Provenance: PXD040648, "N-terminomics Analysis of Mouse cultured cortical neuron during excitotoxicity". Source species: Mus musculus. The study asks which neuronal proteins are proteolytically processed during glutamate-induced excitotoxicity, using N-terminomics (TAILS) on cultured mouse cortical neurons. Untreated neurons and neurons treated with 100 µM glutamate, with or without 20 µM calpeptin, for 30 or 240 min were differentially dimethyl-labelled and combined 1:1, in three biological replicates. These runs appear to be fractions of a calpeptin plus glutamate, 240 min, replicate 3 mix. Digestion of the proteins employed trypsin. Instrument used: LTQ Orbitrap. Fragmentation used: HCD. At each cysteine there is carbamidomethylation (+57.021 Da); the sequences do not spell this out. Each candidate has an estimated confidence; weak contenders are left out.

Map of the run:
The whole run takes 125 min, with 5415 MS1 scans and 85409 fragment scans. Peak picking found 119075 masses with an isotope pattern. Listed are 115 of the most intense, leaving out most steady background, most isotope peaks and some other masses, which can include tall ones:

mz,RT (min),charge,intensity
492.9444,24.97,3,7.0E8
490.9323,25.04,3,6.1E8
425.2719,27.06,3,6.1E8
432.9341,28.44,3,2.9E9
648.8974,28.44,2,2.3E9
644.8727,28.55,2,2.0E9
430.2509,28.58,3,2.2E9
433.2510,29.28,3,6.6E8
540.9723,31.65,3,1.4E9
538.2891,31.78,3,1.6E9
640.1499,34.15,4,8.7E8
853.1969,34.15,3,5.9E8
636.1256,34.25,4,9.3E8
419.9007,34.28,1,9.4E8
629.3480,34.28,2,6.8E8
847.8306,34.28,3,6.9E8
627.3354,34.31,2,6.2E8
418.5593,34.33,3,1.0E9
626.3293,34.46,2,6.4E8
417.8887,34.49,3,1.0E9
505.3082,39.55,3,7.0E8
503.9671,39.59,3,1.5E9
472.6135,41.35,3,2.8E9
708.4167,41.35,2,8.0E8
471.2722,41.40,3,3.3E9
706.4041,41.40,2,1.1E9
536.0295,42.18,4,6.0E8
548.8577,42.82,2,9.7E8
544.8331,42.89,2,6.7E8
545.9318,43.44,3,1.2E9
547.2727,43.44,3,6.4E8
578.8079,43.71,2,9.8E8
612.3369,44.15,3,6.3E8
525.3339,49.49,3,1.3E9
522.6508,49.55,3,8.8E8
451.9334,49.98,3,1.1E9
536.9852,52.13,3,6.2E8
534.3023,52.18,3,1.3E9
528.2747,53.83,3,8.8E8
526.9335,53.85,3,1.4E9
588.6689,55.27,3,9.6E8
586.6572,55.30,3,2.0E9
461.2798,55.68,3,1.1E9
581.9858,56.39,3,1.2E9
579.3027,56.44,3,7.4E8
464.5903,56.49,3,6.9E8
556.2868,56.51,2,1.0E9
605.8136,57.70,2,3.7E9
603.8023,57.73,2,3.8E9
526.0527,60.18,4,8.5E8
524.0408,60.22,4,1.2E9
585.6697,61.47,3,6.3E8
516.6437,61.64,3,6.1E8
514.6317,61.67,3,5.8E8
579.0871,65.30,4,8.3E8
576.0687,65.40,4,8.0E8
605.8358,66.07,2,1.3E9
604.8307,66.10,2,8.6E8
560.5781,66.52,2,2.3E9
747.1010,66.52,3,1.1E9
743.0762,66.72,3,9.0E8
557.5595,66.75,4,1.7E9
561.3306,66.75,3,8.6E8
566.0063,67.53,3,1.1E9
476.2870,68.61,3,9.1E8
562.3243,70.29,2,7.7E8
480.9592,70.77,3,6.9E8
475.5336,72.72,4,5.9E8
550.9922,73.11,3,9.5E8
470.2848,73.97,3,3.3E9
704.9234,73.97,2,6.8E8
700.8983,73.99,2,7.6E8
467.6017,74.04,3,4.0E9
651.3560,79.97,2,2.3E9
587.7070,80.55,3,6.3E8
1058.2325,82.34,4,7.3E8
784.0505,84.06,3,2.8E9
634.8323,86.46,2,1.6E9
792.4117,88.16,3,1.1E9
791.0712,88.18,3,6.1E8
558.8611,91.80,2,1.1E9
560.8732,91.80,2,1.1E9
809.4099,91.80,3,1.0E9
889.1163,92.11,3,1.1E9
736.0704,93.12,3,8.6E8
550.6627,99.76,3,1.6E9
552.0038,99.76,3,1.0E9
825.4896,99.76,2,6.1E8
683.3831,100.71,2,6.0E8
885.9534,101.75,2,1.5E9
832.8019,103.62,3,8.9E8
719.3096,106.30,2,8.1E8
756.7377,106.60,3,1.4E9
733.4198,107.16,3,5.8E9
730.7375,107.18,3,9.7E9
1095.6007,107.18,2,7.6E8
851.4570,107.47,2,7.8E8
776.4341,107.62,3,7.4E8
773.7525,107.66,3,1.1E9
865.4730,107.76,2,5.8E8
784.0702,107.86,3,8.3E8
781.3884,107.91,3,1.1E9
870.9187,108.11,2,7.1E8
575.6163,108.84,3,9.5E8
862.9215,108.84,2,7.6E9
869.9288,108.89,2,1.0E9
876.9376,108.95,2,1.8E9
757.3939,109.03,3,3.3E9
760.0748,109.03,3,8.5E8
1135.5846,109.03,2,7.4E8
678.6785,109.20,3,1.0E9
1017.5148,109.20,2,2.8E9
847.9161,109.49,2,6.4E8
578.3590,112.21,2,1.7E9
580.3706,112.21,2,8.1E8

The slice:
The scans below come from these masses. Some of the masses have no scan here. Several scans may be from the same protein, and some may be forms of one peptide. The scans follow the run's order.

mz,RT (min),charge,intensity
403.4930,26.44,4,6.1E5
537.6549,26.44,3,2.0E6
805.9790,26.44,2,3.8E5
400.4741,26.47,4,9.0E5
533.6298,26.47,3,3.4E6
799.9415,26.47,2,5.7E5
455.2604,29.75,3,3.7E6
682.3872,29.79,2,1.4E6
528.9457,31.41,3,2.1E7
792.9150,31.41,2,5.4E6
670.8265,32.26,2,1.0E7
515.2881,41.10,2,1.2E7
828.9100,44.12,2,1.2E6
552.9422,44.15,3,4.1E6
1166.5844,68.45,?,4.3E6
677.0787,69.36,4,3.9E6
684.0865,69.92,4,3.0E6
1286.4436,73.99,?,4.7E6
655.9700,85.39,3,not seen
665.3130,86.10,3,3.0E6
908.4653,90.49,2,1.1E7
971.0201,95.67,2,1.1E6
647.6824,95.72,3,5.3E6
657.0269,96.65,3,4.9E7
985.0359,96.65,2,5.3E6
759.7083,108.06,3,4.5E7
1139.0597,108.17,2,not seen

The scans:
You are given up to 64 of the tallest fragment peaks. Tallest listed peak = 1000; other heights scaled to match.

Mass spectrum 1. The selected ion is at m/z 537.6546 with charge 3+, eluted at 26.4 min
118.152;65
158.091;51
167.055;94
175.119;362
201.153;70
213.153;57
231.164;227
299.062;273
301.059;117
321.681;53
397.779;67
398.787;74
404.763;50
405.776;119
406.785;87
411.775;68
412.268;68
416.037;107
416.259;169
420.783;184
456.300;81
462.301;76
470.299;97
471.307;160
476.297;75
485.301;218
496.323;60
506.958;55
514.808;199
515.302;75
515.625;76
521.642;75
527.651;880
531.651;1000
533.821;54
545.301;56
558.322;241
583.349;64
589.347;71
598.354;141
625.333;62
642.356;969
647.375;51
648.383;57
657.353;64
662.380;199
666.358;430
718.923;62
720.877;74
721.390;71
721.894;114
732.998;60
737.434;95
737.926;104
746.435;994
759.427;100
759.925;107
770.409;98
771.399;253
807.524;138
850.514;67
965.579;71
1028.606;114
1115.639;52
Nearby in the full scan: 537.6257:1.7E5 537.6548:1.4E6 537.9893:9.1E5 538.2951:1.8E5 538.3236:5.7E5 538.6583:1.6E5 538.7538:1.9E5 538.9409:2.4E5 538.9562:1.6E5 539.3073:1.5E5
Suggested sequence: [+32.0564]-SK[+32.0564]SESPK[+32.0564]EPEQLR (fairly confident, 90%)
Protein: Heterogeneous nuclear ribonucleoprotein A1 (Hnrnpa1, P49312)
Peak annotations: 158.091 -> y1-NH3, 175.119 -> y1, 321.681 -> y5++, 411.775 -> b7-H2O++, 412.268 -> b7-NH3++, 416.259 -> y3, 420.783 -> b7++, 476.297 -> b8-H2O++, 485.301 -> b8++, 496.323 -> b4, 514.808 -> y8++, 531.651 -> precursor-H2O+++, 545.301 -> y4, 558.322 -> y9++, 583.349 -> b5, 589.347 -> b10-H2O++, 598.354 -> b10++, 625.333 -> y5-NH3, 642.356 -> y5, 657.353 -> y11-H2O++, 662.380 -> b11++, 666.358 -> y11++, 718.923 -> b12++, 737.434 -> y12-H2O++, 737.926 -> y12-NH3++, 746.435 -> y12++, 771.399 -> y6, 1028.606 -> y8, 1115.639 -> y9

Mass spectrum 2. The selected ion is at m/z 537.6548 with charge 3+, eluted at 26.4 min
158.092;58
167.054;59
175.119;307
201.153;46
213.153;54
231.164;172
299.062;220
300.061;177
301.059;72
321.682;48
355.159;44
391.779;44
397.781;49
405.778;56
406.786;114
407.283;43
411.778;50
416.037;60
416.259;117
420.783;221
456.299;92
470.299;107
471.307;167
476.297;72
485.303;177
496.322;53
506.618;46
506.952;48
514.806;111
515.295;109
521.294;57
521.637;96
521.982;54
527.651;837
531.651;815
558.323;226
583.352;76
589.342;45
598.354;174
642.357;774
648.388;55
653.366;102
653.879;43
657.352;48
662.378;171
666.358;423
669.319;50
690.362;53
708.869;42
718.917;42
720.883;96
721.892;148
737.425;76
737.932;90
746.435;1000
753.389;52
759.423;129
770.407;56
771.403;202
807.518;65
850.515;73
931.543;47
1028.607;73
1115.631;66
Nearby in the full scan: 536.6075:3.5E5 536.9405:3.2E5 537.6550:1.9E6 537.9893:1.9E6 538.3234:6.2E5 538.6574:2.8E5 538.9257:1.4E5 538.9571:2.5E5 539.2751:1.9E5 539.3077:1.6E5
Same precursor as scan 1 and at about the same time. Recurring here: that scan's y5++, y6, y8, y8++, y9, y9++, y11++ and y12++.
Suggested sequence: [+32.0564]-SK[+32.0564]SESPK[+32.0564]EPEQLR (fairly confident, 90%)
Protein: Heterogeneous nuclear ribonucleoprotein A1 (Hnrnpa1, P49312)
Peak annotations: 158.092 -> y1-NH3, 175.119 -> y1, 321.682 -> y5++, 355.159 -> internal PEQ, 411.778 -> b7-H2O++, 416.259 -> y3, 420.783 -> b7++, 476.297 -> b8-H2O++, 485.303 -> b8++, 496.322 -> b4, 514.806 -> y8++, 531.651 -> precursor-H2O+++, 558.323 -> y9++, 583.352 -> b5, 589.342 -> b10-H2O++, 598.354 -> b10++, 642.357 -> y5, 653.366 -> b11-H2O++, 653.879 -> b11-NH3++, 657.352 -> y11-H2O++, 662.378 -> b11++, 666.358 -> y11++, 718.917 -> b12++, 737.425 -> y12-H2O++, 737.932 -> y12-NH3++, 746.435 -> y12++, 753.389 -> y6-H2O, 771.403 -> y6, 931.543 -> y7, 1028.607 -> y8, 1115.631 -> y9

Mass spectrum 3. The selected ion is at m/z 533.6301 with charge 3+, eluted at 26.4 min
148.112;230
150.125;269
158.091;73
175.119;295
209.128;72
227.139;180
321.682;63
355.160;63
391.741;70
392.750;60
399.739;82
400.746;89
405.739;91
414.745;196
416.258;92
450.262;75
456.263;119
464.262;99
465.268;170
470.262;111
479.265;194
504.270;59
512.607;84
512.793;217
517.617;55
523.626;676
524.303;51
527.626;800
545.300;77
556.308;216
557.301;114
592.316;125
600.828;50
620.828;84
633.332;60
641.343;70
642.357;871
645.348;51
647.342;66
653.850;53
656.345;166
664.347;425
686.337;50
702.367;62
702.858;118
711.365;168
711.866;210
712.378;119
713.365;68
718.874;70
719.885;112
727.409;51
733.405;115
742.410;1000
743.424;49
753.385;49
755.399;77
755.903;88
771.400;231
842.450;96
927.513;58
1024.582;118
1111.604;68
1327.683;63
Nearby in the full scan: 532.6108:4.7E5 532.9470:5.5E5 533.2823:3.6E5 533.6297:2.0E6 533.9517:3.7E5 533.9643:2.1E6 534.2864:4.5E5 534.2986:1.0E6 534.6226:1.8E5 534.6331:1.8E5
Relative to scan 1, this peptide measures about 12.07 Da lighter. Recurring here: scan 1's y1, y3, y4, y5, y5++ and y6. Shifted by that mass, divided by the ion's charge: that scan's b7++ to 414.745, b8++ to 479.265, b10++ to 592.316, b11++ to 656.345.
Suggested sequence: [+28.0313]-SK[+28.0313]SESPK[+28.0313]EPEQLR (fairly confident, 90%)
Protein: Heterogeneous nuclear ribonucleoprotein A1 (Hnrnpa1, P49312)
Peak annotations: 158.091 -> y1-NH3, 175.119 -> y1, 321.682 -> y5++, 355.160 -> internal PEQ, 405.739 -> b7-H2O++, 414.745 -> b7++, 416.258 -> y3, 464.262 -> y7++, 470.262 -> b4-H2O, 479.265 -> b8++, 512.793 -> y8++, 527.626 -> precursor-H2O+++, 545.300 -> y4, 556.308 -> y9++, 592.316 -> b10++, 620.828 -> y10++, 642.357 -> y5, 647.342 -> b11-H2O++, 656.345 -> b11++, 664.347 -> y11++, 733.405 -> y12-H2O++, 742.410 -> y12++, 753.385 -> y6-H2O, 771.400 -> y6, 927.513 -> y7, 1024.582 -> y8, 1111.604 -> y9, 1327.683 -> y11

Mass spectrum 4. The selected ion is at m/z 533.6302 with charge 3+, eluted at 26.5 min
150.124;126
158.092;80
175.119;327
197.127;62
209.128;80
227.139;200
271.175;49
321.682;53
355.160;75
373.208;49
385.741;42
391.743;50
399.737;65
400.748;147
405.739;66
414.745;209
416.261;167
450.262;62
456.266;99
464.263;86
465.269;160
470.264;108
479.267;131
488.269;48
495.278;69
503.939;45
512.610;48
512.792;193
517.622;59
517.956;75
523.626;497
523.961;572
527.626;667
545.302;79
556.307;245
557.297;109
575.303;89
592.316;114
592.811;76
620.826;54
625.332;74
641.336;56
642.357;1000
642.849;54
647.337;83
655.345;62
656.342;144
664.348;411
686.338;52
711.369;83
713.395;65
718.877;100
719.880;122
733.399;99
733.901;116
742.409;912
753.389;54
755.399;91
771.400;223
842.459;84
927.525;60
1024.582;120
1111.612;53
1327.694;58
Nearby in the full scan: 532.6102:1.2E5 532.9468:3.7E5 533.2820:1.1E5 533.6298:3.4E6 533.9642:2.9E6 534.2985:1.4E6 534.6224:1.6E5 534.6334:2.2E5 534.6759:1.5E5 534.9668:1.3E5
The same precursor as scan 3 and at about the same time. The peaks in common include scan 3's y8, y8++, y9, y9++, y10++, y11, y11++ and y12++.
Suggested sequence: [+28.0313]-SK[+28.0313]SESPK[+28.0313]EPEQLR (fairly confident, 90%)
Protein: Heterogeneous nuclear ribonucleoprotein A1 (Hnrnpa1, P49312)
Peak annotations: 158.092 -> y1-NH3, 175.119 -> y1, 271.175 -> y2-NH3, 321.682 -> y5++, 355.160 -> internal PEQ, 373.208 -> internal K[+28.0313]SE, 405.739 -> b7-H2O++, 414.745 -> b7++, 416.261 -> y3, 464.263 -> y7++, 470.264 -> b4-H2O, 479.267 -> b8++, 488.269 -> b4, 495.278 -> y12+++, 512.792 -> y8++, 527.626 -> precursor-H2O+++, 545.302 -> y4, 556.307 -> y9++, 557.297 -> b5-H2O, 575.303 -> b5, 592.316 -> b10++, 620.826 -> y10++, 625.332 -> y5-NH3, 642.357 -> y5, 647.337 -> b11-H2O++, 655.345 -> y11-H2O++, 656.342 -> b11++, 664.348 -> y11++, 733.399 -> y12-H2O++, 733.901 -> y12-NH3++, 742.409 -> y12++, 753.389 -> y6-H2O, 771.400 -> y6, 927.525 -> y7, 1024.582 -> y8, 1111.612 -> y9, 1327.694 -> y11

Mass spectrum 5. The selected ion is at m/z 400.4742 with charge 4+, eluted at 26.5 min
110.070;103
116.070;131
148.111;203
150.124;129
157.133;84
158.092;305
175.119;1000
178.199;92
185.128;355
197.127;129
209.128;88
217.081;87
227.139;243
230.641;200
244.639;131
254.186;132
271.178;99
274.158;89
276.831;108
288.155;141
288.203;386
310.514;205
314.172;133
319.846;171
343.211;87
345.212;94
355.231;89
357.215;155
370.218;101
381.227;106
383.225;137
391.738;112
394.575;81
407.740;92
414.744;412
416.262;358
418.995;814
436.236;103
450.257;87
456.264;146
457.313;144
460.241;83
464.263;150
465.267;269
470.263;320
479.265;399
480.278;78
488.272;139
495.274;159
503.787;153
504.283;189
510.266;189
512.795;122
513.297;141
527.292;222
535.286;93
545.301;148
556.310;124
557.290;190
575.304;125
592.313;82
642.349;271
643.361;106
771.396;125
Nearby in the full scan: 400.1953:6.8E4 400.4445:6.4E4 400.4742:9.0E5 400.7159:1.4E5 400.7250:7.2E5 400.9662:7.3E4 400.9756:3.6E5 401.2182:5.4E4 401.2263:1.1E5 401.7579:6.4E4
Same neutral mass as scan 3, in a different charge state and at about the same time. The peaks in common include that scan's y1, y3, y4, y5, y6, y7++, y8++ and y9++.
Suggested sequence: [+28.0313]-SK[+28.0313]SESPK[+28.0313]EPEQLR (fairly confident, 90%)
Protein: Heterogeneous nuclear ribonucleoprotein A1 (Hnrnpa1, P49312)
Peak annotations: 116.070 -> b1, 158.092 -> y1-NH3, 175.119 -> y1, 217.081 -> internal SE, 244.639 -> b4++, 254.186 -> b2-H2O, 271.178 -> y2-NH3, 276.831 -> b7+++, 288.155 -> b5++, 288.203 -> y2, 319.846 -> b8+++, 383.225 -> internal PK[+28.0313]E, 414.744 -> b7++, 416.262 -> y3, 460.241 -> internal K[+28.0313]SES, 464.263 -> y7++, 470.263 -> b4-H2O, 479.265 -> b8++, 480.278 -> internal PK[+28.0313]EP, 488.272 -> b4, 495.274 -> y12+++, 503.787 -> y8-H2O++, 504.283 -> y8-NH3++, 512.795 -> y8++, 513.297 -> y8++ 13C, 527.292 -> y4-H2O, 545.301 -> y4, 556.310 -> y9++, 557.290 -> b5-H2O, 575.304 -> b5, 592.313 -> b10++, 642.349 -> y5, 771.396 -> y6

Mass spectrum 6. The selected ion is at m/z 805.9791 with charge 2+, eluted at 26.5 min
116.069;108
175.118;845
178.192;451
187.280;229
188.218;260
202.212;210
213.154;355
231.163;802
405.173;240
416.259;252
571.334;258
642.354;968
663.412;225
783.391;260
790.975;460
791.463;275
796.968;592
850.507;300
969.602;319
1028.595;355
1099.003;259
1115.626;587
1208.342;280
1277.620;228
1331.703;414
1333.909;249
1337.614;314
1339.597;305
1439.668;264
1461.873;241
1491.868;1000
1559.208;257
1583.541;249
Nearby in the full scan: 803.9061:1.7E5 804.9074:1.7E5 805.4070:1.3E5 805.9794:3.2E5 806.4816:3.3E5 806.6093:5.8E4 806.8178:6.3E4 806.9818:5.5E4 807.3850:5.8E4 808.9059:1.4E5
The same neutral mass as scan 2, in a different charge state and at about the same time. Shared peaks include scan 2's y1, y3, y5, y8 and y9.
Suggested sequence: [+32.0564]-SK[+32.0564]SESPK[+32.0564]EPEQLR (fairly confident, 90%)
Protein: Heterogeneous nuclear ribonucleoprotein A1 (Hnrnpa1, P49312)
Peak annotations: 175.118 -> y1, 416.259 -> y3, 642.354 -> y5, 796.968 -> precursor-H2O++, 969.602 -> b8, 1028.595 -> y8, 1115.626 -> y9, 1331.703 -> y11, 1491.868 -> y12

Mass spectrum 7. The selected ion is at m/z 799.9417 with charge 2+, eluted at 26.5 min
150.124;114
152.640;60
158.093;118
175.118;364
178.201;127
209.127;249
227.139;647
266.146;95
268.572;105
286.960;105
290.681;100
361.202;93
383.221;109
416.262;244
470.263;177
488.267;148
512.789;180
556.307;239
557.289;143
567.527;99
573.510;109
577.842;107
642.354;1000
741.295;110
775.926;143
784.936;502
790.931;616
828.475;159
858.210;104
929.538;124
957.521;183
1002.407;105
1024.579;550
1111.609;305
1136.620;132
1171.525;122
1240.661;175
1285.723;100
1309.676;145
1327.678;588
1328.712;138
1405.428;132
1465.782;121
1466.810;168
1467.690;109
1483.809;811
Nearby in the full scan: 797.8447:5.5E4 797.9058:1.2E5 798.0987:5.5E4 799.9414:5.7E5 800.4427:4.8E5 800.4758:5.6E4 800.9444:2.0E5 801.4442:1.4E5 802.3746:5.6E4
The same neutral mass as scan 4, in a different charge state and at about the same time. Recurring here: that scan's y1, y3, y5, y8, y8++, y9, y9++ and y11.
Suggested sequence: [+28.0313]-SK[+28.0313]SESPK[+28.0313]EPEQLR (fairly confident, 90%)
Protein: Heterogeneous nuclear ribonucleoprotein A1 (Hnrnpa1, P49312)
Peak annotations: 158.093 -> y1-NH3, 175.118 -> y1, 416.262 -> y3, 470.263 -> b4-H2O, 488.267 -> b4, 512.789 -> y8++, 556.307 -> y9++, 557.289 -> b5-H2O, 642.354 -> y5, 790.931 -> precursor-H2O++, 828.475 -> b7, 957.521 -> b8, 1024.579 -> y8, 1111.609 -> y9, 1240.661 -> y10, 1309.676 -> y11-H2O, 1327.678 -> y11, 1465.782 -> y12-H2O, 1483.809 -> y12

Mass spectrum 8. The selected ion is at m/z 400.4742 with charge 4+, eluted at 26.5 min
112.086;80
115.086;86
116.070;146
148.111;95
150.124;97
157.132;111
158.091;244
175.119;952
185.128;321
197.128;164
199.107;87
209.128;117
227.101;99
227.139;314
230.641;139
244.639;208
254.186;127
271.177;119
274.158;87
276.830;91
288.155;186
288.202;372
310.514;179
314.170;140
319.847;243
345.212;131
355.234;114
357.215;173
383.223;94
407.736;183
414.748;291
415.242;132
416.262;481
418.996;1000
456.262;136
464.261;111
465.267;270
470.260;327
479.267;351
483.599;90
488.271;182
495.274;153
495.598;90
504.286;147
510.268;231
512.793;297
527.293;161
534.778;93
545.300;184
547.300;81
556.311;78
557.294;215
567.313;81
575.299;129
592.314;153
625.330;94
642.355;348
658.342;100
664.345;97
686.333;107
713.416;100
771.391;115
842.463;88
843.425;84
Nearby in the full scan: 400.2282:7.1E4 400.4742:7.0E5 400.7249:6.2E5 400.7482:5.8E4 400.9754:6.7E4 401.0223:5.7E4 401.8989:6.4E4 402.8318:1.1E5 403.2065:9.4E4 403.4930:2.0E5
The same precursor as scan 5 and at about the same time. The peaks in common include that scan's y3, y4, y5, y6, y7++, y8++, y9++ and y12+++.
Suggested sequence: [+28.0313]-SK[+28.0313]SESPK[+28.0313]EPEQLR (fairly confident, 90%)
Protein: Heterogeneous nuclear ribonucleoprotein A1 (Hnrnpa1, P49312)
Peak annotations: 112.086 -> Imm-R-NH3, 116.070 -> b1, 158.091 -> y1-NH3, 175.119 -> y1, 199.107 -> internal EP-CO, 227.101 -> internal EP, 244.639 -> b4++, 254.186 -> b2-H2O, 271.177 -> y2-NH3, 276.830 -> b7+++, 288.155 -> b5++, 288.202 -> y2, 319.847 -> b8+++, 414.748 -> b7++, 416.262 -> y3, 464.261 -> y7++, 470.260 -> b4-H2O, 479.267 -> b8++, 488.271 -> b4, 495.274 -> y12+++, 504.286 -> y8-NH3++, 512.793 -> y8++, 527.293 -> y4-H2O, 545.300 -> y4, 547.300 -> y9-H2O++, 556.311 -> y9++, 557.294 -> b5-H2O, 575.299 -> b5, 592.314 -> b10++, 625.330 -> y5-NH3, 642.355 -> y5, 664.345 -> y11++, 771.391 -> y6

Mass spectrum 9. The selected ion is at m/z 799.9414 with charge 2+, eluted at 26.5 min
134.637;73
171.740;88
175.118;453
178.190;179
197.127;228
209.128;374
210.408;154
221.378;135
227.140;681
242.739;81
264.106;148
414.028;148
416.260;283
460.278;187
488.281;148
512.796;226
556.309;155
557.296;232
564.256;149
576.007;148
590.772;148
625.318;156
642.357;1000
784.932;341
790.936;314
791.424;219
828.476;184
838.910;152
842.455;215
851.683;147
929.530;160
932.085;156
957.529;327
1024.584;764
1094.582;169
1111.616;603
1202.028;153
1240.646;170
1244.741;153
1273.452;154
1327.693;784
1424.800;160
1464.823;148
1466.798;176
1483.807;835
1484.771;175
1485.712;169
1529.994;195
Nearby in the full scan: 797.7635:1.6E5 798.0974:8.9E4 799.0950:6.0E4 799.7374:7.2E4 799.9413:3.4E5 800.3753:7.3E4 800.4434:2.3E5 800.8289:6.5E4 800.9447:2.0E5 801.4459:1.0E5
The same neutral mass as scan 3, in a different charge state and at about the same time. The peaks in common include that scan's y1, y3, y5, y8, y8++, y9, y9++ and y11.
Suggested sequence: [+28.0313]-SK[+28.0313]SESPK[+28.0313]EPEQLR (fairly confident, 90%)
Protein: Heterogeneous nuclear ribonucleoprotein A1 (Hnrnpa1, P49312)
Peak annotations: 175.118 -> y1, 416.260 -> y3, 460.278 -> a4, 488.281 -> b4, 512.796 -> y8++, 556.309 -> y9++, 557.296 -> b5-H2O, 625.318 -> y5-NH3, 642.357 -> y5, 790.936 -> precursor-H2O++, 791.424 -> precursor-NH3++, 828.476 -> b7, 929.530 -> a8, 957.529 -> b8, 1024.584 -> y8, 1094.582 -> y9-NH3, 1111.616 -> y9, 1240.646 -> y10, 1327.693 -> y11, 1466.798 -> y12-NH3, 1483.807 -> y12

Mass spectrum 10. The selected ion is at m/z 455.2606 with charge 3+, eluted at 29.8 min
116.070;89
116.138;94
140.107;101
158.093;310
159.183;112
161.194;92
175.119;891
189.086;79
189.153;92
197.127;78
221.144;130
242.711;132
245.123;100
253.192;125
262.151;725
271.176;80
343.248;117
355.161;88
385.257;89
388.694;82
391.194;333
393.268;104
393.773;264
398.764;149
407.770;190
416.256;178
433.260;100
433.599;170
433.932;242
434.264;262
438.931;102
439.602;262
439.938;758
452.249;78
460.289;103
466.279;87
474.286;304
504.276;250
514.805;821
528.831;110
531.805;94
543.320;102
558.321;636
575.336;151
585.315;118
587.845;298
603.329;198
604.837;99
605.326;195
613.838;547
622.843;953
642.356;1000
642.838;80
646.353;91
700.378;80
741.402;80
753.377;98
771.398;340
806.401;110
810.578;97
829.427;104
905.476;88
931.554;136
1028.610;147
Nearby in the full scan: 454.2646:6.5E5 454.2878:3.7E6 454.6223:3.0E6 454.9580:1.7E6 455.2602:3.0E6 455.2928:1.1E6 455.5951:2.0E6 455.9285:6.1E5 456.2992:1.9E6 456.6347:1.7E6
Compared with scan 1, the neutral mass is about 247.18 Da lighter. Recurring here: scan 1's y1, y5, y6, y8, y8++ and y9++. Moved by the same mass, divided by the ion's charge: that scan's y12++ to 622.843 (y10++ here).
Suggested sequence: [+32.0564]-SESPK[+32.0564]EPEQLR (fairly confident, 90%)
Protein: Heterogeneous nuclear ribonucleoprotein A1 (Hnrnpa1, P49312)
Peak annotations: 158.093 -> y1-NH3, 175.119 -> y1, 221.144 -> a2, 271.176 -> y2-NH3, 355.161 -> internal PEQ, 466.279 -> y7++, 474.286 -> internal ESPK[+32.0564], 514.805 -> y8++, 558.321 -> y9++, 613.838 -> y10-H2O++, 622.843 -> y10++, 642.356 -> y5, 771.398 -> y6, 931.554 -> y7, 1028.610 -> y8

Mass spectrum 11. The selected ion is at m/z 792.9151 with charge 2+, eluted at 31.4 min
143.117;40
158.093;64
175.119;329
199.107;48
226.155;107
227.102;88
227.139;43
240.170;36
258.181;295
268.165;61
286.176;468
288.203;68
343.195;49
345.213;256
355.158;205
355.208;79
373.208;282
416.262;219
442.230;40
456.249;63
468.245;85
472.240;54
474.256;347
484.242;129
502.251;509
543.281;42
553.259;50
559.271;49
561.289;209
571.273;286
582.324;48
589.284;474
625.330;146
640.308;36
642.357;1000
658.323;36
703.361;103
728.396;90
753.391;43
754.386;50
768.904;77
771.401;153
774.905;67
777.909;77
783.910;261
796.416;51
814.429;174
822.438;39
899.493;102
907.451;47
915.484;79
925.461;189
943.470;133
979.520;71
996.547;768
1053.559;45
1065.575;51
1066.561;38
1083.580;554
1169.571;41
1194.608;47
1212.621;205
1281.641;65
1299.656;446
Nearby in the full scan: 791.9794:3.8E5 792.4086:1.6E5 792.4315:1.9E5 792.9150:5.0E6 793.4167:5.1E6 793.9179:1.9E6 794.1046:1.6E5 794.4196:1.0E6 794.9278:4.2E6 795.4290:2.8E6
Compared with scan 5, this peptide measures about 14.05 Da lighter. The peaks in common include scan 5's y1, y2, y3, y5 and y6. Shifted by that mass, divided by the ion's charge: scan 5's b8++ to 472.240.
Suggested sequence: SK[+70.0419]SESPKEPEQLR (fairly confident, 85%); other (doubtful, 15%)
Protein: Heterogeneous nuclear ribonucleoprotein A1 (Hnrnpa1, P49312)
Peak annotations: 158.093 -> y1-NH3, 175.119 -> y1, 199.107 -> internal EP-CO, 226.155 -> internal PK, 227.102 -> internal EP, 258.181 -> a2, 268.165 -> b2-H2O, 286.176 -> b2, 288.203 -> y2, 345.213 -> a3, 373.208 -> b3, 416.262 -> y3, 442.230 -> internal ESPK, 468.245 -> internal PEQL, 472.240 -> b8++, 474.256 -> a4, 484.242 -> b4-H2O, 502.251 -> b4, 561.289 -> a5, 571.273 -> b5-H2O, 589.284 -> b5, 625.330 -> y5-NH3, 640.308 -> b11-H2O++, 642.357 -> y5, 753.391 -> y6-H2O, 771.401 -> y6, 783.910 -> precursor-H2O++, 796.416 -> b7-H2O, 814.429 -> b7, 899.493 -> y7, 915.484 -> a8, 925.461 -> b8-H2O, 943.470 -> b8, 979.520 -> y8-NH3, 996.547 -> y8, 1065.575 -> y9-H2O, 1066.561 -> y9-NH3, 1083.580 -> y9, 1169.571 -> b10, 1194.608 -> y10-H2O, 1212.621 -> y10, 1281.641 -> y11-H2O, 1299.656 -> y11

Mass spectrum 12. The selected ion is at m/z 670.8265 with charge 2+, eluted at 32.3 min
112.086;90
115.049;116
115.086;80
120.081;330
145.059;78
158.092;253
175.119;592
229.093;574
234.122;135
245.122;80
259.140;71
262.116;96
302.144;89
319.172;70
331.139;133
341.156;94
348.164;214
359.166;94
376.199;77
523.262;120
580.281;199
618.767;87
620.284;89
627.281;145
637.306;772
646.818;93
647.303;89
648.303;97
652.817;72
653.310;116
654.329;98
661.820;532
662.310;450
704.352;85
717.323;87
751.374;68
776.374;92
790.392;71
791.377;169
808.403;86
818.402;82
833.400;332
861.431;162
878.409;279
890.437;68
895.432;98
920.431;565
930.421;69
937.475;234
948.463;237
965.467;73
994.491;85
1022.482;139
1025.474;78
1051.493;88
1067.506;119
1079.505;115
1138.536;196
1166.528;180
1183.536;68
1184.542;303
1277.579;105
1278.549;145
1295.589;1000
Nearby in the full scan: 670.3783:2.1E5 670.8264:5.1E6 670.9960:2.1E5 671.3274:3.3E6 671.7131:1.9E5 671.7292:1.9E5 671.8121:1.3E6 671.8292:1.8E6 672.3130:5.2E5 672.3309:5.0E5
Suggested sequence: GGNFSGR[+28.0313]GGFGGSR (tentative, 60%); other (tentative, 40%)
Protein: Heterogeneous nuclear ribonucleoprotein A1 (Hnrnpa1, P49312), if the peptide is right
Peak annotations: 112.086 -> Imm-R-NH3, 115.049 -> b2, 120.081 -> Imm-F, 145.059 -> internal SG, 158.092 -> y1-NH3, 175.119 -> y1, 229.093 -> b3, 234.122 -> internal NF-CO, 245.122 -> y2-NH3, 262.116 -> internal NF, 302.144 -> y3-NH3, 319.172 -> y3, 359.166 -> y4-NH3, 376.199 -> y4, 523.262 -> y5, 580.281 -> y6, 620.284 -> y7-NH3, 637.306 -> y7, 661.820 -> precursor-H2O++, 662.310 -> precursor-NH3++, 704.352 -> b7, 790.392 -> a9, 818.402 -> b9, 861.431 -> y9-NH3, 948.463 -> y10-NH3, 965.467 -> b10, 994.491 -> a11, 1022.482 -> b11, 1079.505 -> b12, 1138.536 -> a13, 1166.528 -> b13

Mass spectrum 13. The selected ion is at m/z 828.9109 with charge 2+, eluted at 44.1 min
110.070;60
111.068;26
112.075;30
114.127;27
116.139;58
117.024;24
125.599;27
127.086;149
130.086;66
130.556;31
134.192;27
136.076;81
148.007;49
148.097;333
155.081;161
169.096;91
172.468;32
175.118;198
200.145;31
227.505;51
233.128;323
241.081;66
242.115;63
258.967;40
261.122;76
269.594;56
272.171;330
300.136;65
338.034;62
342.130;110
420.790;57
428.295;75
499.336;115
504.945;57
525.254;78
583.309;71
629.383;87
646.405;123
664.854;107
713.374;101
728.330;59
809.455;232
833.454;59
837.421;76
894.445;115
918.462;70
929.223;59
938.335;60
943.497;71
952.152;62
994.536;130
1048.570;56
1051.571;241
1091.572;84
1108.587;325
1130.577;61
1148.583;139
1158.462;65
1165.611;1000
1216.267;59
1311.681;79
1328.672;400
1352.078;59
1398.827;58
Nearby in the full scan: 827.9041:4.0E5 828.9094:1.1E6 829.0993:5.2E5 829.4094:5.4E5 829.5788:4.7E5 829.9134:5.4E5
Suggested sequence: SSGPYGGGGQYFAK[+28.0313]PR (fairly confident, 90%)
Protein: Heterogeneous nuclear ribonucleoprotein A1 (Hnrnpa1, P49312)
Peak annotations: 127.086 -> internal GP-CO, 136.076 -> Imm-Y, 155.081 -> internal GP, 175.118 -> y1, 233.128 -> internal PY-CO, 242.115 -> internal SGP, 261.122 -> internal PY, 272.171 -> y2, 428.295 -> y3, 499.336 -> y4, 583.309 -> y11++, 629.383 -> y5-NH3, 646.405 -> y5, 664.854 -> y12++, 713.374 -> y13++, 809.455 -> y6, 994.536 -> y8, 1051.571 -> y9, 1091.572 -> y10-NH3, 1108.587 -> y10, 1148.583 -> y11-NH3, 1165.611 -> y11, 1328.672 -> y12

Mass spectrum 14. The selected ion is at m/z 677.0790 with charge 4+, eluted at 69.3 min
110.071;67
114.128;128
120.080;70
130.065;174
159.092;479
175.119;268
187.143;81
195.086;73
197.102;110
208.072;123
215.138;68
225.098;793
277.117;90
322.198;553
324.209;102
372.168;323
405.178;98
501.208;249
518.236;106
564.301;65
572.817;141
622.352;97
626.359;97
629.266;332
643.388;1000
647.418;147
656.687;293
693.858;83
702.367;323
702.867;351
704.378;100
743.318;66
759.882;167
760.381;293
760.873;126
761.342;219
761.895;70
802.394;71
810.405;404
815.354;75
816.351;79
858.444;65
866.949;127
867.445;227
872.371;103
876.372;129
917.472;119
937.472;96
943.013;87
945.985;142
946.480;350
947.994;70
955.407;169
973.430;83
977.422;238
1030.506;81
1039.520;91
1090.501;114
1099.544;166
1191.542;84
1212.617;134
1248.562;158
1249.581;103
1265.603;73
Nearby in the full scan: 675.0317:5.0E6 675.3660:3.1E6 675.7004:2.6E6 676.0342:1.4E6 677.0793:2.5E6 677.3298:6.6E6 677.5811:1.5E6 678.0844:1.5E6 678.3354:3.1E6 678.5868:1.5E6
Suggested sequence: SHFEQWGTLTDCVVMRDPNTK[+28.0313]R (fairly confident, 85%); other (doubtful, 15%)
Protein: Heterogeneous nuclear ribonucleoprotein A1 (Hnrnpa1, P49312)
Peak annotations: 110.071 -> Imm-H, 120.080 -> Imm-F, 159.092 -> Imm-W, 175.119 -> y1, 197.102 -> a2, 215.138 -> y5+++, 225.098 -> b2, 277.117 -> internal FE, 322.198 -> y5++, 372.168 -> b3, 405.178 -> internal FEQ, 501.208 -> b4, 564.301 -> y9-NH3++, 572.817 -> y9++, 622.352 -> y10++, 626.359 -> y5-NH3, 629.266 -> b5, 643.388 -> y5, 693.858 -> y11-NH3++, 702.367 -> y11++, 702.867 -> y11++ 13C, 759.882 -> y12++, 760.381 -> y12++ 13C, 810.405 -> y13++, 815.354 -> b6, 816.351 -> b6 13C, 858.444 -> y14-NH3++, 866.949 -> y14++, 867.445 -> y14++ 13C, 872.371 -> b7, 917.472 -> y15++, 937.472 -> y16-NH3++, 945.985 -> y16++, 955.407 -> b8-H2O, 973.430 -> b8, 1030.506 -> y17-NH3++

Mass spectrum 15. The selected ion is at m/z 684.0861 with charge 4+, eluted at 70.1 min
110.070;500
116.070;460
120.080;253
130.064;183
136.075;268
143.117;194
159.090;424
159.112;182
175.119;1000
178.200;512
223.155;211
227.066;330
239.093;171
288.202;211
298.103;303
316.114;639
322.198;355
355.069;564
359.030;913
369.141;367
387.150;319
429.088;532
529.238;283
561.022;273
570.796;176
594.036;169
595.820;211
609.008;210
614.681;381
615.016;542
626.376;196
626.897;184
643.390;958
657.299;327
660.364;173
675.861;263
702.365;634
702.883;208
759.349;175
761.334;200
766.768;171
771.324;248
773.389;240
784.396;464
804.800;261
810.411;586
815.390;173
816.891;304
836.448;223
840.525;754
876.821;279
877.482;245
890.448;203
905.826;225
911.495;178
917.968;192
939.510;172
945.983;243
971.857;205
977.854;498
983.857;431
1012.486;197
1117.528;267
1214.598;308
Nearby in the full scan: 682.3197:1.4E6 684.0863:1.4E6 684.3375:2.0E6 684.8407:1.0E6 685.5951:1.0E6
Suggested sequence: [+28.0313]-SHFEQWGTLTDCVVMRDPNTK[+28.0313]R (tentative, 40%); other (tentative, 60%)
Protein: Heterogeneous nuclear ribonucleoprotein A1 (Hnrnpa1, P49312), if the peptide is right
Peak annotations: 110.070 -> Imm-H, 116.070 -> b1, 120.080 -> Imm-F, 159.090 -> Imm-W, 175.119 -> y1, 322.198 -> y5++, 529.238 -> b4, 643.390 -> y5, 657.299 -> b5, 702.365 -> y11++, 810.411 -> y13++, 945.983 -> y16++

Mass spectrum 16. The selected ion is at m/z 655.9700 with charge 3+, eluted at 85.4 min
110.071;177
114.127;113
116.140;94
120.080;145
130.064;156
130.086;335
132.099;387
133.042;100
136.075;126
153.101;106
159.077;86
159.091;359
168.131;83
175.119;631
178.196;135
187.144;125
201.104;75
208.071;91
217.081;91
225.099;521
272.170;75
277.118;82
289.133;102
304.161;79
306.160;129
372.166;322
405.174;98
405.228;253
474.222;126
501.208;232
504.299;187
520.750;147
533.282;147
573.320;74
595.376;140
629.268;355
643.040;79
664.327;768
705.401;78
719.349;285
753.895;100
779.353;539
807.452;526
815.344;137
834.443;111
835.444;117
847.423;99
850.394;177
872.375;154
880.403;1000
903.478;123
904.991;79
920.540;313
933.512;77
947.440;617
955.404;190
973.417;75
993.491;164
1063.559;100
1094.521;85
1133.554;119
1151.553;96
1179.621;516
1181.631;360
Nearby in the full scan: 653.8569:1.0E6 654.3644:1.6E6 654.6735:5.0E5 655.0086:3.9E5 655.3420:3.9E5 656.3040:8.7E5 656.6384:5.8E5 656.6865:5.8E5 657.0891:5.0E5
Relative to scan 14, the neutral mass is about 739.40 Da lighter. The peaks in common include that scan's b2, b3, b4, b5, b6, b7, b8 and y1.
Suggested sequence: SHFEQWGTLTDCVVMR (confident, 99%)
Protein: Heterogeneous nuclear ribonucleoprotein A1 (Hnrnpa1, P49312)
Peak annotations: 110.071 -> Imm-H, 120.080 -> Imm-F, 133.042 -> Imm-C(cam), 159.077 -> internal GT, 159.091 -> Imm-W, 175.119 -> y1, 217.081 -> internal TD, 225.099 -> b2, 277.118 -> internal FE, 289.133 -> y2-NH3, 306.160 -> y2, 372.166 -> b3, 405.174 -> internal FEQ, 405.228 -> y3, 501.208 -> b4, 504.299 -> y4, 629.268 -> b5, 664.327 -> y5, 779.353 -> y6, 815.344 -> b6, 872.375 -> b7, 880.403 -> y7, 955.404 -> b8-H2O, 973.417 -> b8, 993.491 -> y8, 1133.554 -> y10-H2O, 1151.553 -> y10

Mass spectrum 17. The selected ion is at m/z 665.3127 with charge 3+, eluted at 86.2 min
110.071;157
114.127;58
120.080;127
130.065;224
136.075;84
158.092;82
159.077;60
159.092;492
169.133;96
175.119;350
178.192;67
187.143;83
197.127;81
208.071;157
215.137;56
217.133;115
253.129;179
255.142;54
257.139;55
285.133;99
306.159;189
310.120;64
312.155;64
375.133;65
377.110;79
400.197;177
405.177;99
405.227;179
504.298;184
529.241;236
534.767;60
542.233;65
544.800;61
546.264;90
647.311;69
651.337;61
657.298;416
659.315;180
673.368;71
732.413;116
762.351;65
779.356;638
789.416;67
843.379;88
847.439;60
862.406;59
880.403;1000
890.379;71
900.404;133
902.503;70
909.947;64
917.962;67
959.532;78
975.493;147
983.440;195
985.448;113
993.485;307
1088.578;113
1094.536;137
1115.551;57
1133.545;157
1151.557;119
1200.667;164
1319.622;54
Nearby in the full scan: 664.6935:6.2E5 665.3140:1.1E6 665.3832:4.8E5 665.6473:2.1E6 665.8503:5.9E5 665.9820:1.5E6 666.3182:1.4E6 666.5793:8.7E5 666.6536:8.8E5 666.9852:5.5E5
Relative to scan 16, this peptide measures about 28.03 Da heavier. Recurring here: that scan's y1, y2, y3, y4, y6, y7, y8 and y10. Shifted by that mass: scan 16's b2 to 253.129, b3 to 400.197, b4 to 529.241, b5 to 657.298, b6 to 843.379.
Suggested sequence: [+28.0313]-SHFEQWGTLTDCVVMR (fairly confident, 90%)
Protein: Heterogeneous nuclear ribonucleoprotein A1 (Hnrnpa1, P49312)
Peak annotations: 110.071 -> Imm-H, 120.080 -> Imm-F, 158.092 -> y1-NH3, 159.077 -> internal GT, 159.092 -> Imm-W, 175.119 -> y1, 187.143 -> internal TL-CO, 197.127 -> internal TL-H2O, 215.137 -> internal TL, 253.129 -> b2, 257.139 -> internal HF-CO, 285.133 -> internal HF, 306.159 -> y2, 375.133 -> internal DCV, 377.110 -> internal TDC, 400.197 -> b3, 405.177 -> internal FEQ, 405.227 -> y3, 504.298 -> y4, 529.241 -> b4, 542.233 -> internal HFEQ, 647.311 -> y5-NH3, 657.298 -> b5, 659.315 -> precursor-H2O+++, 779.356 -> y6, 843.379 -> b6, 880.403 -> y7, 900.404 -> b7, 983.440 -> b8-H2O, 993.485 -> y8, 1094.536 -> y9, 1133.545 -> y10-H2O, 1151.557 -> y10, 1319.622 -> y11-H2O

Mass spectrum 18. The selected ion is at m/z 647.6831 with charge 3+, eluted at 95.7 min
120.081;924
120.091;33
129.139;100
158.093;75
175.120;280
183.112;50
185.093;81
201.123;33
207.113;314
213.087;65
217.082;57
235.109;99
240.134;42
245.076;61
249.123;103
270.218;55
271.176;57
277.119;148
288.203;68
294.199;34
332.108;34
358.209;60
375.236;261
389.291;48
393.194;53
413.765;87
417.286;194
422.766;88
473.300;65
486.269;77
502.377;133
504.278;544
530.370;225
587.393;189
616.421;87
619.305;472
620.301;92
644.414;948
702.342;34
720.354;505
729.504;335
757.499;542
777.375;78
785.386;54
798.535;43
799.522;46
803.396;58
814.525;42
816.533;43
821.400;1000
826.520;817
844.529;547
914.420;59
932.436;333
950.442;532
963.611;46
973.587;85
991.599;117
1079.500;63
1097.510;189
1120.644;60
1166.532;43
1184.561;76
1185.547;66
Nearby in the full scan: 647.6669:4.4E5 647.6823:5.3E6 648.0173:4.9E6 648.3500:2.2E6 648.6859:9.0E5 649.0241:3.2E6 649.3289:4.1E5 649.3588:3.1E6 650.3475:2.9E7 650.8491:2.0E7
Suggested sequence: K[+28.0313]LFIGGLSFETTDESLR (fairly confident, 85%); other (doubtful, 15%)
Protein: Heterogeneous nuclear ribonucleoprotein A1 (Hnrnpa1, P49312)
Peak annotations: 120.081 -> Imm-F, 129.139 -> a1, 158.093 -> y1-NH3, 175.120 -> y1, 183.112 -> internal LS-H2O, 201.123 -> internal LS, 207.113 -> internal SF-CO, 217.082 -> internal TD, 235.109 -> internal SF, 245.076 -> internal DE, 249.123 -> internal FE-CO, 270.218 -> b2, 271.176 -> y2-NH3, 277.119 -> internal FE, 288.203 -> y2, 294.199 -> b5++, 332.108 -> internal DES, 358.209 -> y3-NH3, 375.236 -> y3, 389.291 -> a3, 413.765 -> b8-H2O++, 417.286 -> b3, 422.766 -> b8++, 486.269 -> y4-H2O, 502.377 -> a4, 504.278 -> y4, 530.370 -> b4, 587.393 -> b5, 616.421 -> a6, 619.305 -> y5, 644.414 -> b6, 702.342 -> y6-H2O, 720.354 -> y6, 729.504 -> a7, 757.499 -> b7, 803.396 -> y7-H2O, 816.533 -> a8, 821.400 -> y7, 826.520 -> b8-H2O, 844.529 -> b8, 932.436 -> y8-H2O, 950.442 -> y8, 973.587 -> b9-H2O, 991.599 -> b9, 1079.500 -> y9-H2O, 1097.510 -> y9, 1120.644 -> b10, 1166.532 -> y10-H2O

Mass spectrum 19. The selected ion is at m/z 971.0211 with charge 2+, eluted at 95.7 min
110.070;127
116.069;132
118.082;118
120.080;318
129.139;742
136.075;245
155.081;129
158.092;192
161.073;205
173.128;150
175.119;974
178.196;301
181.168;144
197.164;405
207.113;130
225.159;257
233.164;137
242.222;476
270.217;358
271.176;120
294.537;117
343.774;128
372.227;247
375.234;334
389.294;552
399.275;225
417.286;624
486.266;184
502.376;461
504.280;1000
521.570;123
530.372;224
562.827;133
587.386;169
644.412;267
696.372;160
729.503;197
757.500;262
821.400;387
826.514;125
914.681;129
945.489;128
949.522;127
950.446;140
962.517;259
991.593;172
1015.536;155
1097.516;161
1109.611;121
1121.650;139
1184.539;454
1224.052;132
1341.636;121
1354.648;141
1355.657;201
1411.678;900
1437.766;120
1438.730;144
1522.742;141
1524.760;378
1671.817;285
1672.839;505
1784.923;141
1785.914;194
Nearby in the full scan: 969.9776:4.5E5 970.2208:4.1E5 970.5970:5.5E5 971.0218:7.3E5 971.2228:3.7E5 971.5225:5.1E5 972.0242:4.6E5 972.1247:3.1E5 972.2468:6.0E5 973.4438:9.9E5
Same neutral mass as scan 18, at another charge and at about the same time. Recurring here: that scan's b7, b9, y1, y3, y4, y7, y8 and y9.
Suggested sequence: K[+28.0313]LFIGGLSFETTDESLR (fairly confident, 85%); other (doubtful, 15%)
Protein: Heterogeneous nuclear ribonucleoprotein A1 (Hnrnpa1, P49312)
Peak annotations: 120.080 -> Imm-F, 129.139 -> a1, 158.092 -> y1-NH3, 175.119 -> y1, 242.222 -> a2, 270.217 -> b2, 271.176 -> y2-NH3, 375.234 -> y3, 389.294 -> a3, 399.275 -> b3-H2O, 417.286 -> b3, 486.266 -> y4-H2O, 502.376 -> a4, 504.280 -> y4, 530.372 -> b4, 587.386 -> b5, 644.412 -> b6, 729.503 -> a7, 757.500 -> b7, 821.400 -> y7, 826.514 -> b8-H2O, 950.446 -> y8, 962.517 -> precursor-NH3++, 991.593 -> b9, 1097.516 -> y9, 1184.539 -> y10, 1354.648 -> y12, 1355.657 -> y12 13C, 1411.678 -> y13, 1437.766 -> b13, 1524.760 -> y14, 1671.817 -> y15, 1784.923 -> y16, 1785.914 -> y16 13C

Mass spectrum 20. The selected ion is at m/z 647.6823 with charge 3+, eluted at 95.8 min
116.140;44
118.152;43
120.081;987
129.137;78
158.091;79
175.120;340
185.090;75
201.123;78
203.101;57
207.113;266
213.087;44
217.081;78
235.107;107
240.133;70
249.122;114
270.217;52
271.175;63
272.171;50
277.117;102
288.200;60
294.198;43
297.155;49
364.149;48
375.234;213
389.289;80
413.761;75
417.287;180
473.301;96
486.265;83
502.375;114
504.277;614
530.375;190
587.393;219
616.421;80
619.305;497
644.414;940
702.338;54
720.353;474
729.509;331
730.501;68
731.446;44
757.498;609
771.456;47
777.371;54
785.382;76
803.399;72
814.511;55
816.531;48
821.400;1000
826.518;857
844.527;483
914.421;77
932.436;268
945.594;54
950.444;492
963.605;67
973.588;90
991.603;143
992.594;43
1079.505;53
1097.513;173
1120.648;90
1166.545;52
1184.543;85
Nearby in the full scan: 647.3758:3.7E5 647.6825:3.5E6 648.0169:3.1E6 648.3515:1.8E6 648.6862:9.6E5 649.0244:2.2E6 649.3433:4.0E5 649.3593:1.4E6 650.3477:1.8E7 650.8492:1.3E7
The same precursor as scan 18 and at about the same time. Shared peaks include that scan's y2, y3, y4, y5, y6, y7, y8 and y9.
Suggested sequence: K[+28.0313]LFIGGLSFETTDESLR (fairly confident, 85%); other (doubtful, 15%)
Protein: Heterogeneous nuclear ribonucleoprotein A1 (Hnrnpa1, P49312)
Peak annotations: 120.081 -> Imm-F, 129.137 -> a1, 158.091 -> y1-NH3, 175.120 -> y1, 185.090 -> internal TT-H2O, 201.123 -> internal LS, 203.101 -> internal TT, 207.113 -> internal SF-CO, 217.081 -> internal TD, 235.107 -> internal SF, 249.122 -> internal FE-CO, 270.217 -> b2, 271.175 -> y2-NH3, 277.117 -> internal FE, 288.200 -> y2, 294.198 -> b5++, 364.149 -> internal SFE, 375.234 -> y3, 389.289 -> a3, 413.761 -> b8-H2O++, 417.287 -> b3, 486.265 -> y4-H2O, 502.375 -> a4, 504.277 -> y4, 530.375 -> b4, 587.393 -> b5, 616.421 -> a6, 619.305 -> y5, 644.414 -> b6, 702.338 -> y6-H2O, 720.353 -> y6, 757.498 -> b7, 803.399 -> y7-H2O, 816.531 -> a8, 821.400 -> y7, 826.518 -> b8-H2O, 844.527 -> b8, 932.436 -> y8-H2O, 950.444 -> y8, 963.605 -> a9, 973.588 -> b9-H2O, 991.603 -> b9, 1079.505 -> y9-H2O, 1097.513 -> y9, 1120.648 -> b10, 1166.545 -> y10-H2O, 1184.543 -> y10

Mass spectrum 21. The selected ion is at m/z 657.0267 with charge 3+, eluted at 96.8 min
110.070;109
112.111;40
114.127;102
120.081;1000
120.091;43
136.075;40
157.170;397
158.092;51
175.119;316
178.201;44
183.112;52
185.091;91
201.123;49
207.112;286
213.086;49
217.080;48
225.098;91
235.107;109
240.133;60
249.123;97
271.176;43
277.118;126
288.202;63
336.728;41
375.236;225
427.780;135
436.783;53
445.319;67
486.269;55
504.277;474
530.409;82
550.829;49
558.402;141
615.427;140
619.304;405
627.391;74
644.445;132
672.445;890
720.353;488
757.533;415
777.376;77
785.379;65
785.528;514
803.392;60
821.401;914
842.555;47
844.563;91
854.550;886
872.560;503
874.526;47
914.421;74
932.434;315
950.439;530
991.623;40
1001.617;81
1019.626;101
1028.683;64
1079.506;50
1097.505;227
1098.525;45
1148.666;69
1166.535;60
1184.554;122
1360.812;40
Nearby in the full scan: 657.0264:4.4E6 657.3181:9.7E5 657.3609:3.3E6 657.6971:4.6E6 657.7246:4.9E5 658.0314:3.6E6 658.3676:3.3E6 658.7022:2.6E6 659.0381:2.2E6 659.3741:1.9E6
Compared with scan 19, the neutral mass is about 28.03 Da heavier. Recurring here: scan 19's y1, y3, y4, y7, y8, y9 and y10. Moved by the same mass: scan 19's b3 to 445.319, b4 to 558.402, b5 to 615.427, b6 to 672.445, b7 to 785.528.
Suggested sequence: [+28.0313]-K[+28.0313]LFIGGLSFETTDESLR (fairly confident, 90%)
Protein: Heterogeneous nuclear ribonucleoprotein A1 (Hnrnpa1, P49312)
Peak annotations: 120.081 -> Imm-F, 157.170 -> a1, 158.092 -> y1-NH3, 175.119 -> y1, 183.112 -> internal LS-H2O, 201.123 -> internal LS, 207.112 -> internal SF-CO, 217.080 -> internal TD, 235.107 -> internal SF, 249.123 -> internal FE-CO, 271.176 -> y2-NH3, 277.118 -> internal FE, 288.202 -> y2, 336.728 -> b6++, 375.236 -> y3, 427.780 -> b8-H2O++, 436.783 -> b8++, 445.319 -> b3, 486.269 -> y4-H2O, 504.277 -> y4, 530.409 -> a4, 558.402 -> b4, 615.427 -> b5, 619.304 -> y5, 672.445 -> b6, 720.353 -> y6, 757.533 -> a7, 785.528 -> b7, 803.392 -> y7-H2O, 821.401 -> y7, 844.563 -> a8, 854.550 -> b8-H2O, 872.560 -> b8, 932.434 -> y8-H2O, 950.439 -> y8, 1001.617 -> b9-H2O, 1019.626 -> b9, 1079.506 -> y9-H2O, 1097.505 -> y9, 1148.666 -> b10, 1166.535 -> y10-H2O, 1184.554 -> y10

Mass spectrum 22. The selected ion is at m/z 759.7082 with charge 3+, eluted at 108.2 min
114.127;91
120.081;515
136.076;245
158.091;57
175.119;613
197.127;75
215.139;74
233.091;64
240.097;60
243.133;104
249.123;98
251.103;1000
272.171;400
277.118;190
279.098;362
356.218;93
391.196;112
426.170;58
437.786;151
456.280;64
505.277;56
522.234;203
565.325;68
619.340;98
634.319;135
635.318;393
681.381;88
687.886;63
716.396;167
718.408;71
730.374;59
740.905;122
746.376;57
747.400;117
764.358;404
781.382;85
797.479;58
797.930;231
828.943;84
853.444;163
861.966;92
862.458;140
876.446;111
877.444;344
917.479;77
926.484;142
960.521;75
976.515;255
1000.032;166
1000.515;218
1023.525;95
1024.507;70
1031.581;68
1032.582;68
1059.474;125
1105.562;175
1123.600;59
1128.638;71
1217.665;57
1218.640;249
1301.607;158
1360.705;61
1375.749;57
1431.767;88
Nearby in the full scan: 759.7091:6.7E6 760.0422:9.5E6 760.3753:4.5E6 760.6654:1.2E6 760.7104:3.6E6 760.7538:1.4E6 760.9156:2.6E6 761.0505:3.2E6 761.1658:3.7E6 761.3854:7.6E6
Suggested sequence: DYFEQYGK[+28.0313]IEVIEIMTDR (fairly confident, 90%)
Protein: Heterogeneous nuclear ribonucleoprotein A1 (Hnrnpa1, P49312)
Peak annotations: 120.081 -> Imm-F, 136.076 -> Imm-Y, 158.091 -> y1-NH3, 175.119 -> y1, 215.139 -> internal IE-CO, 243.133 -> internal IE, 249.123 -> internal FE-CO, 251.103 -> a2, 277.118 -> internal FE, 279.098 -> b2, 356.218 -> internal IEI, 391.196 -> y3, 426.170 -> b3, 456.280 -> internal GK[+28.0313]IE, 505.277 -> internal QYGK[+28.0313], 522.234 -> y4, 635.318 -> y5, 687.886 -> y11++, 716.396 -> y12++, 764.358 -> y6, 797.930 -> y13++, 853.444 -> y14-NH3++, 861.966 -> y14++, 877.444 -> y7, 917.479 -> y15-H2O++, 926.484 -> y15++, 976.515 -> y8, 1059.474 -> b8, 1105.562 -> y9, 1218.640 -> y10, 1301.607 -> b10

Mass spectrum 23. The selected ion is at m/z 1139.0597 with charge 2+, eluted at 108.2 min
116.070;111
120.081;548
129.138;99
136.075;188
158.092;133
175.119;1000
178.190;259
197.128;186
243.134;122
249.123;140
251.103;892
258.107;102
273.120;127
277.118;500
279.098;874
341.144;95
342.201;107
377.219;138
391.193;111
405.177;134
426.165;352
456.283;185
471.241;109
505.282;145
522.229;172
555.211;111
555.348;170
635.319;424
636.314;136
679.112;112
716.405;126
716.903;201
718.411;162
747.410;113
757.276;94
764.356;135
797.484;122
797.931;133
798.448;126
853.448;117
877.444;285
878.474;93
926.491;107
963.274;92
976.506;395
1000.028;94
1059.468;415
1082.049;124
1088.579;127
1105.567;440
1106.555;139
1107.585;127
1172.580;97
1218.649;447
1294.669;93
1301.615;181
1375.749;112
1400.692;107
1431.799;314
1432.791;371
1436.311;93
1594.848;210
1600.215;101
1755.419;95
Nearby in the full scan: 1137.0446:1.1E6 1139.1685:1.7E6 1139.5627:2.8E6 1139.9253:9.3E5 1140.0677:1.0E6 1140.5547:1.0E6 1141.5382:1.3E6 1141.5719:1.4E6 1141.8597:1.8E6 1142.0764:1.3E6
The same neutral mass as scan 22, in a different charge state and at about the same time. Recurring here: scan 22's y6, y7, y8, y9, y10, y12++, y13++ and y15++.
Suggested sequence: DYFEQYGK[+28.0313]IEVIEIMTDR (fairly confident, 90%)
Protein: Heterogeneous nuclear ribonucleoprotein A1 (Hnrnpa1, P49312)
Peak annotations: 120.081 -> Imm-F, 136.075 -> Imm-Y, 158.092 -> y1-NH3, 175.119 -> y1, 243.134 -> internal IE, 249.123 -> internal FE-CO, 251.103 -> a2, 273.120 -> y2-NH3, 277.118 -> internal FE, 279.098 -> b2, 342.201 -> internal IEV, 377.219 -> internal YGK[+28.0313], 391.193 -> y3, 405.177 -> internal FEQ, 426.165 -> b3, 456.283 -> internal GK[+28.0313]IE, 505.282 -> internal QYGK[+28.0313], 522.229 -> y4, 555.211 -> b4, 635.319 -> y5, 716.405 -> y12++, 716.903 -> y12++ 13C, 764.356 -> y6, 797.931 -> y13++, 853.448 -> y14-NH3++, 877.444 -> y7, 926.491 -> y15++, 976.506 -> y8, 1000.028 -> y16++, 1059.468 -> b8, 1105.567 -> y9, 1172.580 -> b9, 1218.649 -> y10, 1301.615 -> b10, 1400.692 -> b11, 1431.799 -> y12, 1432.791 -> y12 13C, 1594.848 -> y13

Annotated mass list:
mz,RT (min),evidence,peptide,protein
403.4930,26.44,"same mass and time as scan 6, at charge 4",[+32.0564]-SK[+32.0564]SESPK[+32.0564]EPEQLR,Hnrnpa1
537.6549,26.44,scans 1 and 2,[+32.0564]-SK[+32.0564]SESPK[+32.0564]EPEQLR,Hnrnpa1
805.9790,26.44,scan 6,[+32.0564]-SK[+32.0564]SESPK[+32.0564]EPEQLR,Hnrnpa1
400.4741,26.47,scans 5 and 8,[+28.0313]-SK[+28.0313]SESPK[+28.0313]EPEQLR,Hnrnpa1
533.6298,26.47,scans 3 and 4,[+28.0313]-SK[+28.0313]SESPK[+28.0313]EPEQLR,Hnrnpa1
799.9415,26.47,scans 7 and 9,[+28.0313]-SK[+28.0313]SESPK[+28.0313]EPEQLR,Hnrnpa1
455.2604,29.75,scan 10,[+32.0564]-SESPK[+32.0564]EPEQLR,Hnrnpa1
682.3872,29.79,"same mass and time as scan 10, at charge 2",[+32.0564]-SESPK[+32.0564]EPEQLR,Hnrnpa1
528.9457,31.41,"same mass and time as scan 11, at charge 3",SK[+70.0419]SESPKEPEQLR,Hnrnpa1
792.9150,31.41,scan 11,SK[+70.0419]SESPKEPEQLR,Hnrnpa1
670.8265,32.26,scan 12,GGNFSGR[+28.0313]GGFGGSR (uncertain),"Hnrnpa1, if the peptide is right"
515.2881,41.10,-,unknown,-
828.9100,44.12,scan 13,SSGPYGGGGQYFAK[+28.0313]PR,Hnrnpa1
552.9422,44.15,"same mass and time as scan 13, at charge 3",SSGPYGGGGQYFAK[+28.0313]PR,Hnrnpa1
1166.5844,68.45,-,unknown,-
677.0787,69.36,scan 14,SHFEQWGTLTDCVVMRDPNTK[+28.0313]R,Hnrnpa1
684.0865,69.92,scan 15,[+28.0313]-SHFEQWGTLTDCVVMRDPNTK[+28.0313]R (only a guess),"Hnrnpa1, if the peptide is right"
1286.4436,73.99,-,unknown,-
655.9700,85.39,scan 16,SHFEQWGTLTDCVVMR,Hnrnpa1
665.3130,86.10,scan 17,[+28.0313]-SHFEQWGTLTDCVVMR,Hnrnpa1
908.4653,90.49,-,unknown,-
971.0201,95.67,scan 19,K[+28.0313]LFIGGLSFETTDESLR,Hnrnpa1
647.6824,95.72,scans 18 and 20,K[+28.0313]LFIGGLSFETTDESLR,Hnrnpa1
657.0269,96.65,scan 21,[+28.0313]-K[+28.0313]LFIGGLSFETTDESLR,Hnrnpa1
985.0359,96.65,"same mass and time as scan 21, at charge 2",[+28.0313]-K[+28.0313]LFIGGLSFETTDESLR,Hnrnpa1
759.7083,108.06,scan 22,DYFEQYGK[+28.0313]IEVIEIMTDR,Hnrnpa1
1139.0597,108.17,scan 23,DYFEQYGK[+28.0313]IEVIEIMTDR,Hnrnpa1

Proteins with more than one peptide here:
- Scans 1, 2, 3, 4, 5, 6, 7, 8, 9, 10, 11, 13, 14, 16, 17, 18, 19, 20, 21, 22 and 23: 7 peptides of Heterogeneous nuclear ribonucleoprotein A1 (Hnrnpa1, P49312). These scans cover residues 2-53, 123-140 and 285-300 of its 320 residues. Scans 12 and 15 may belong here too.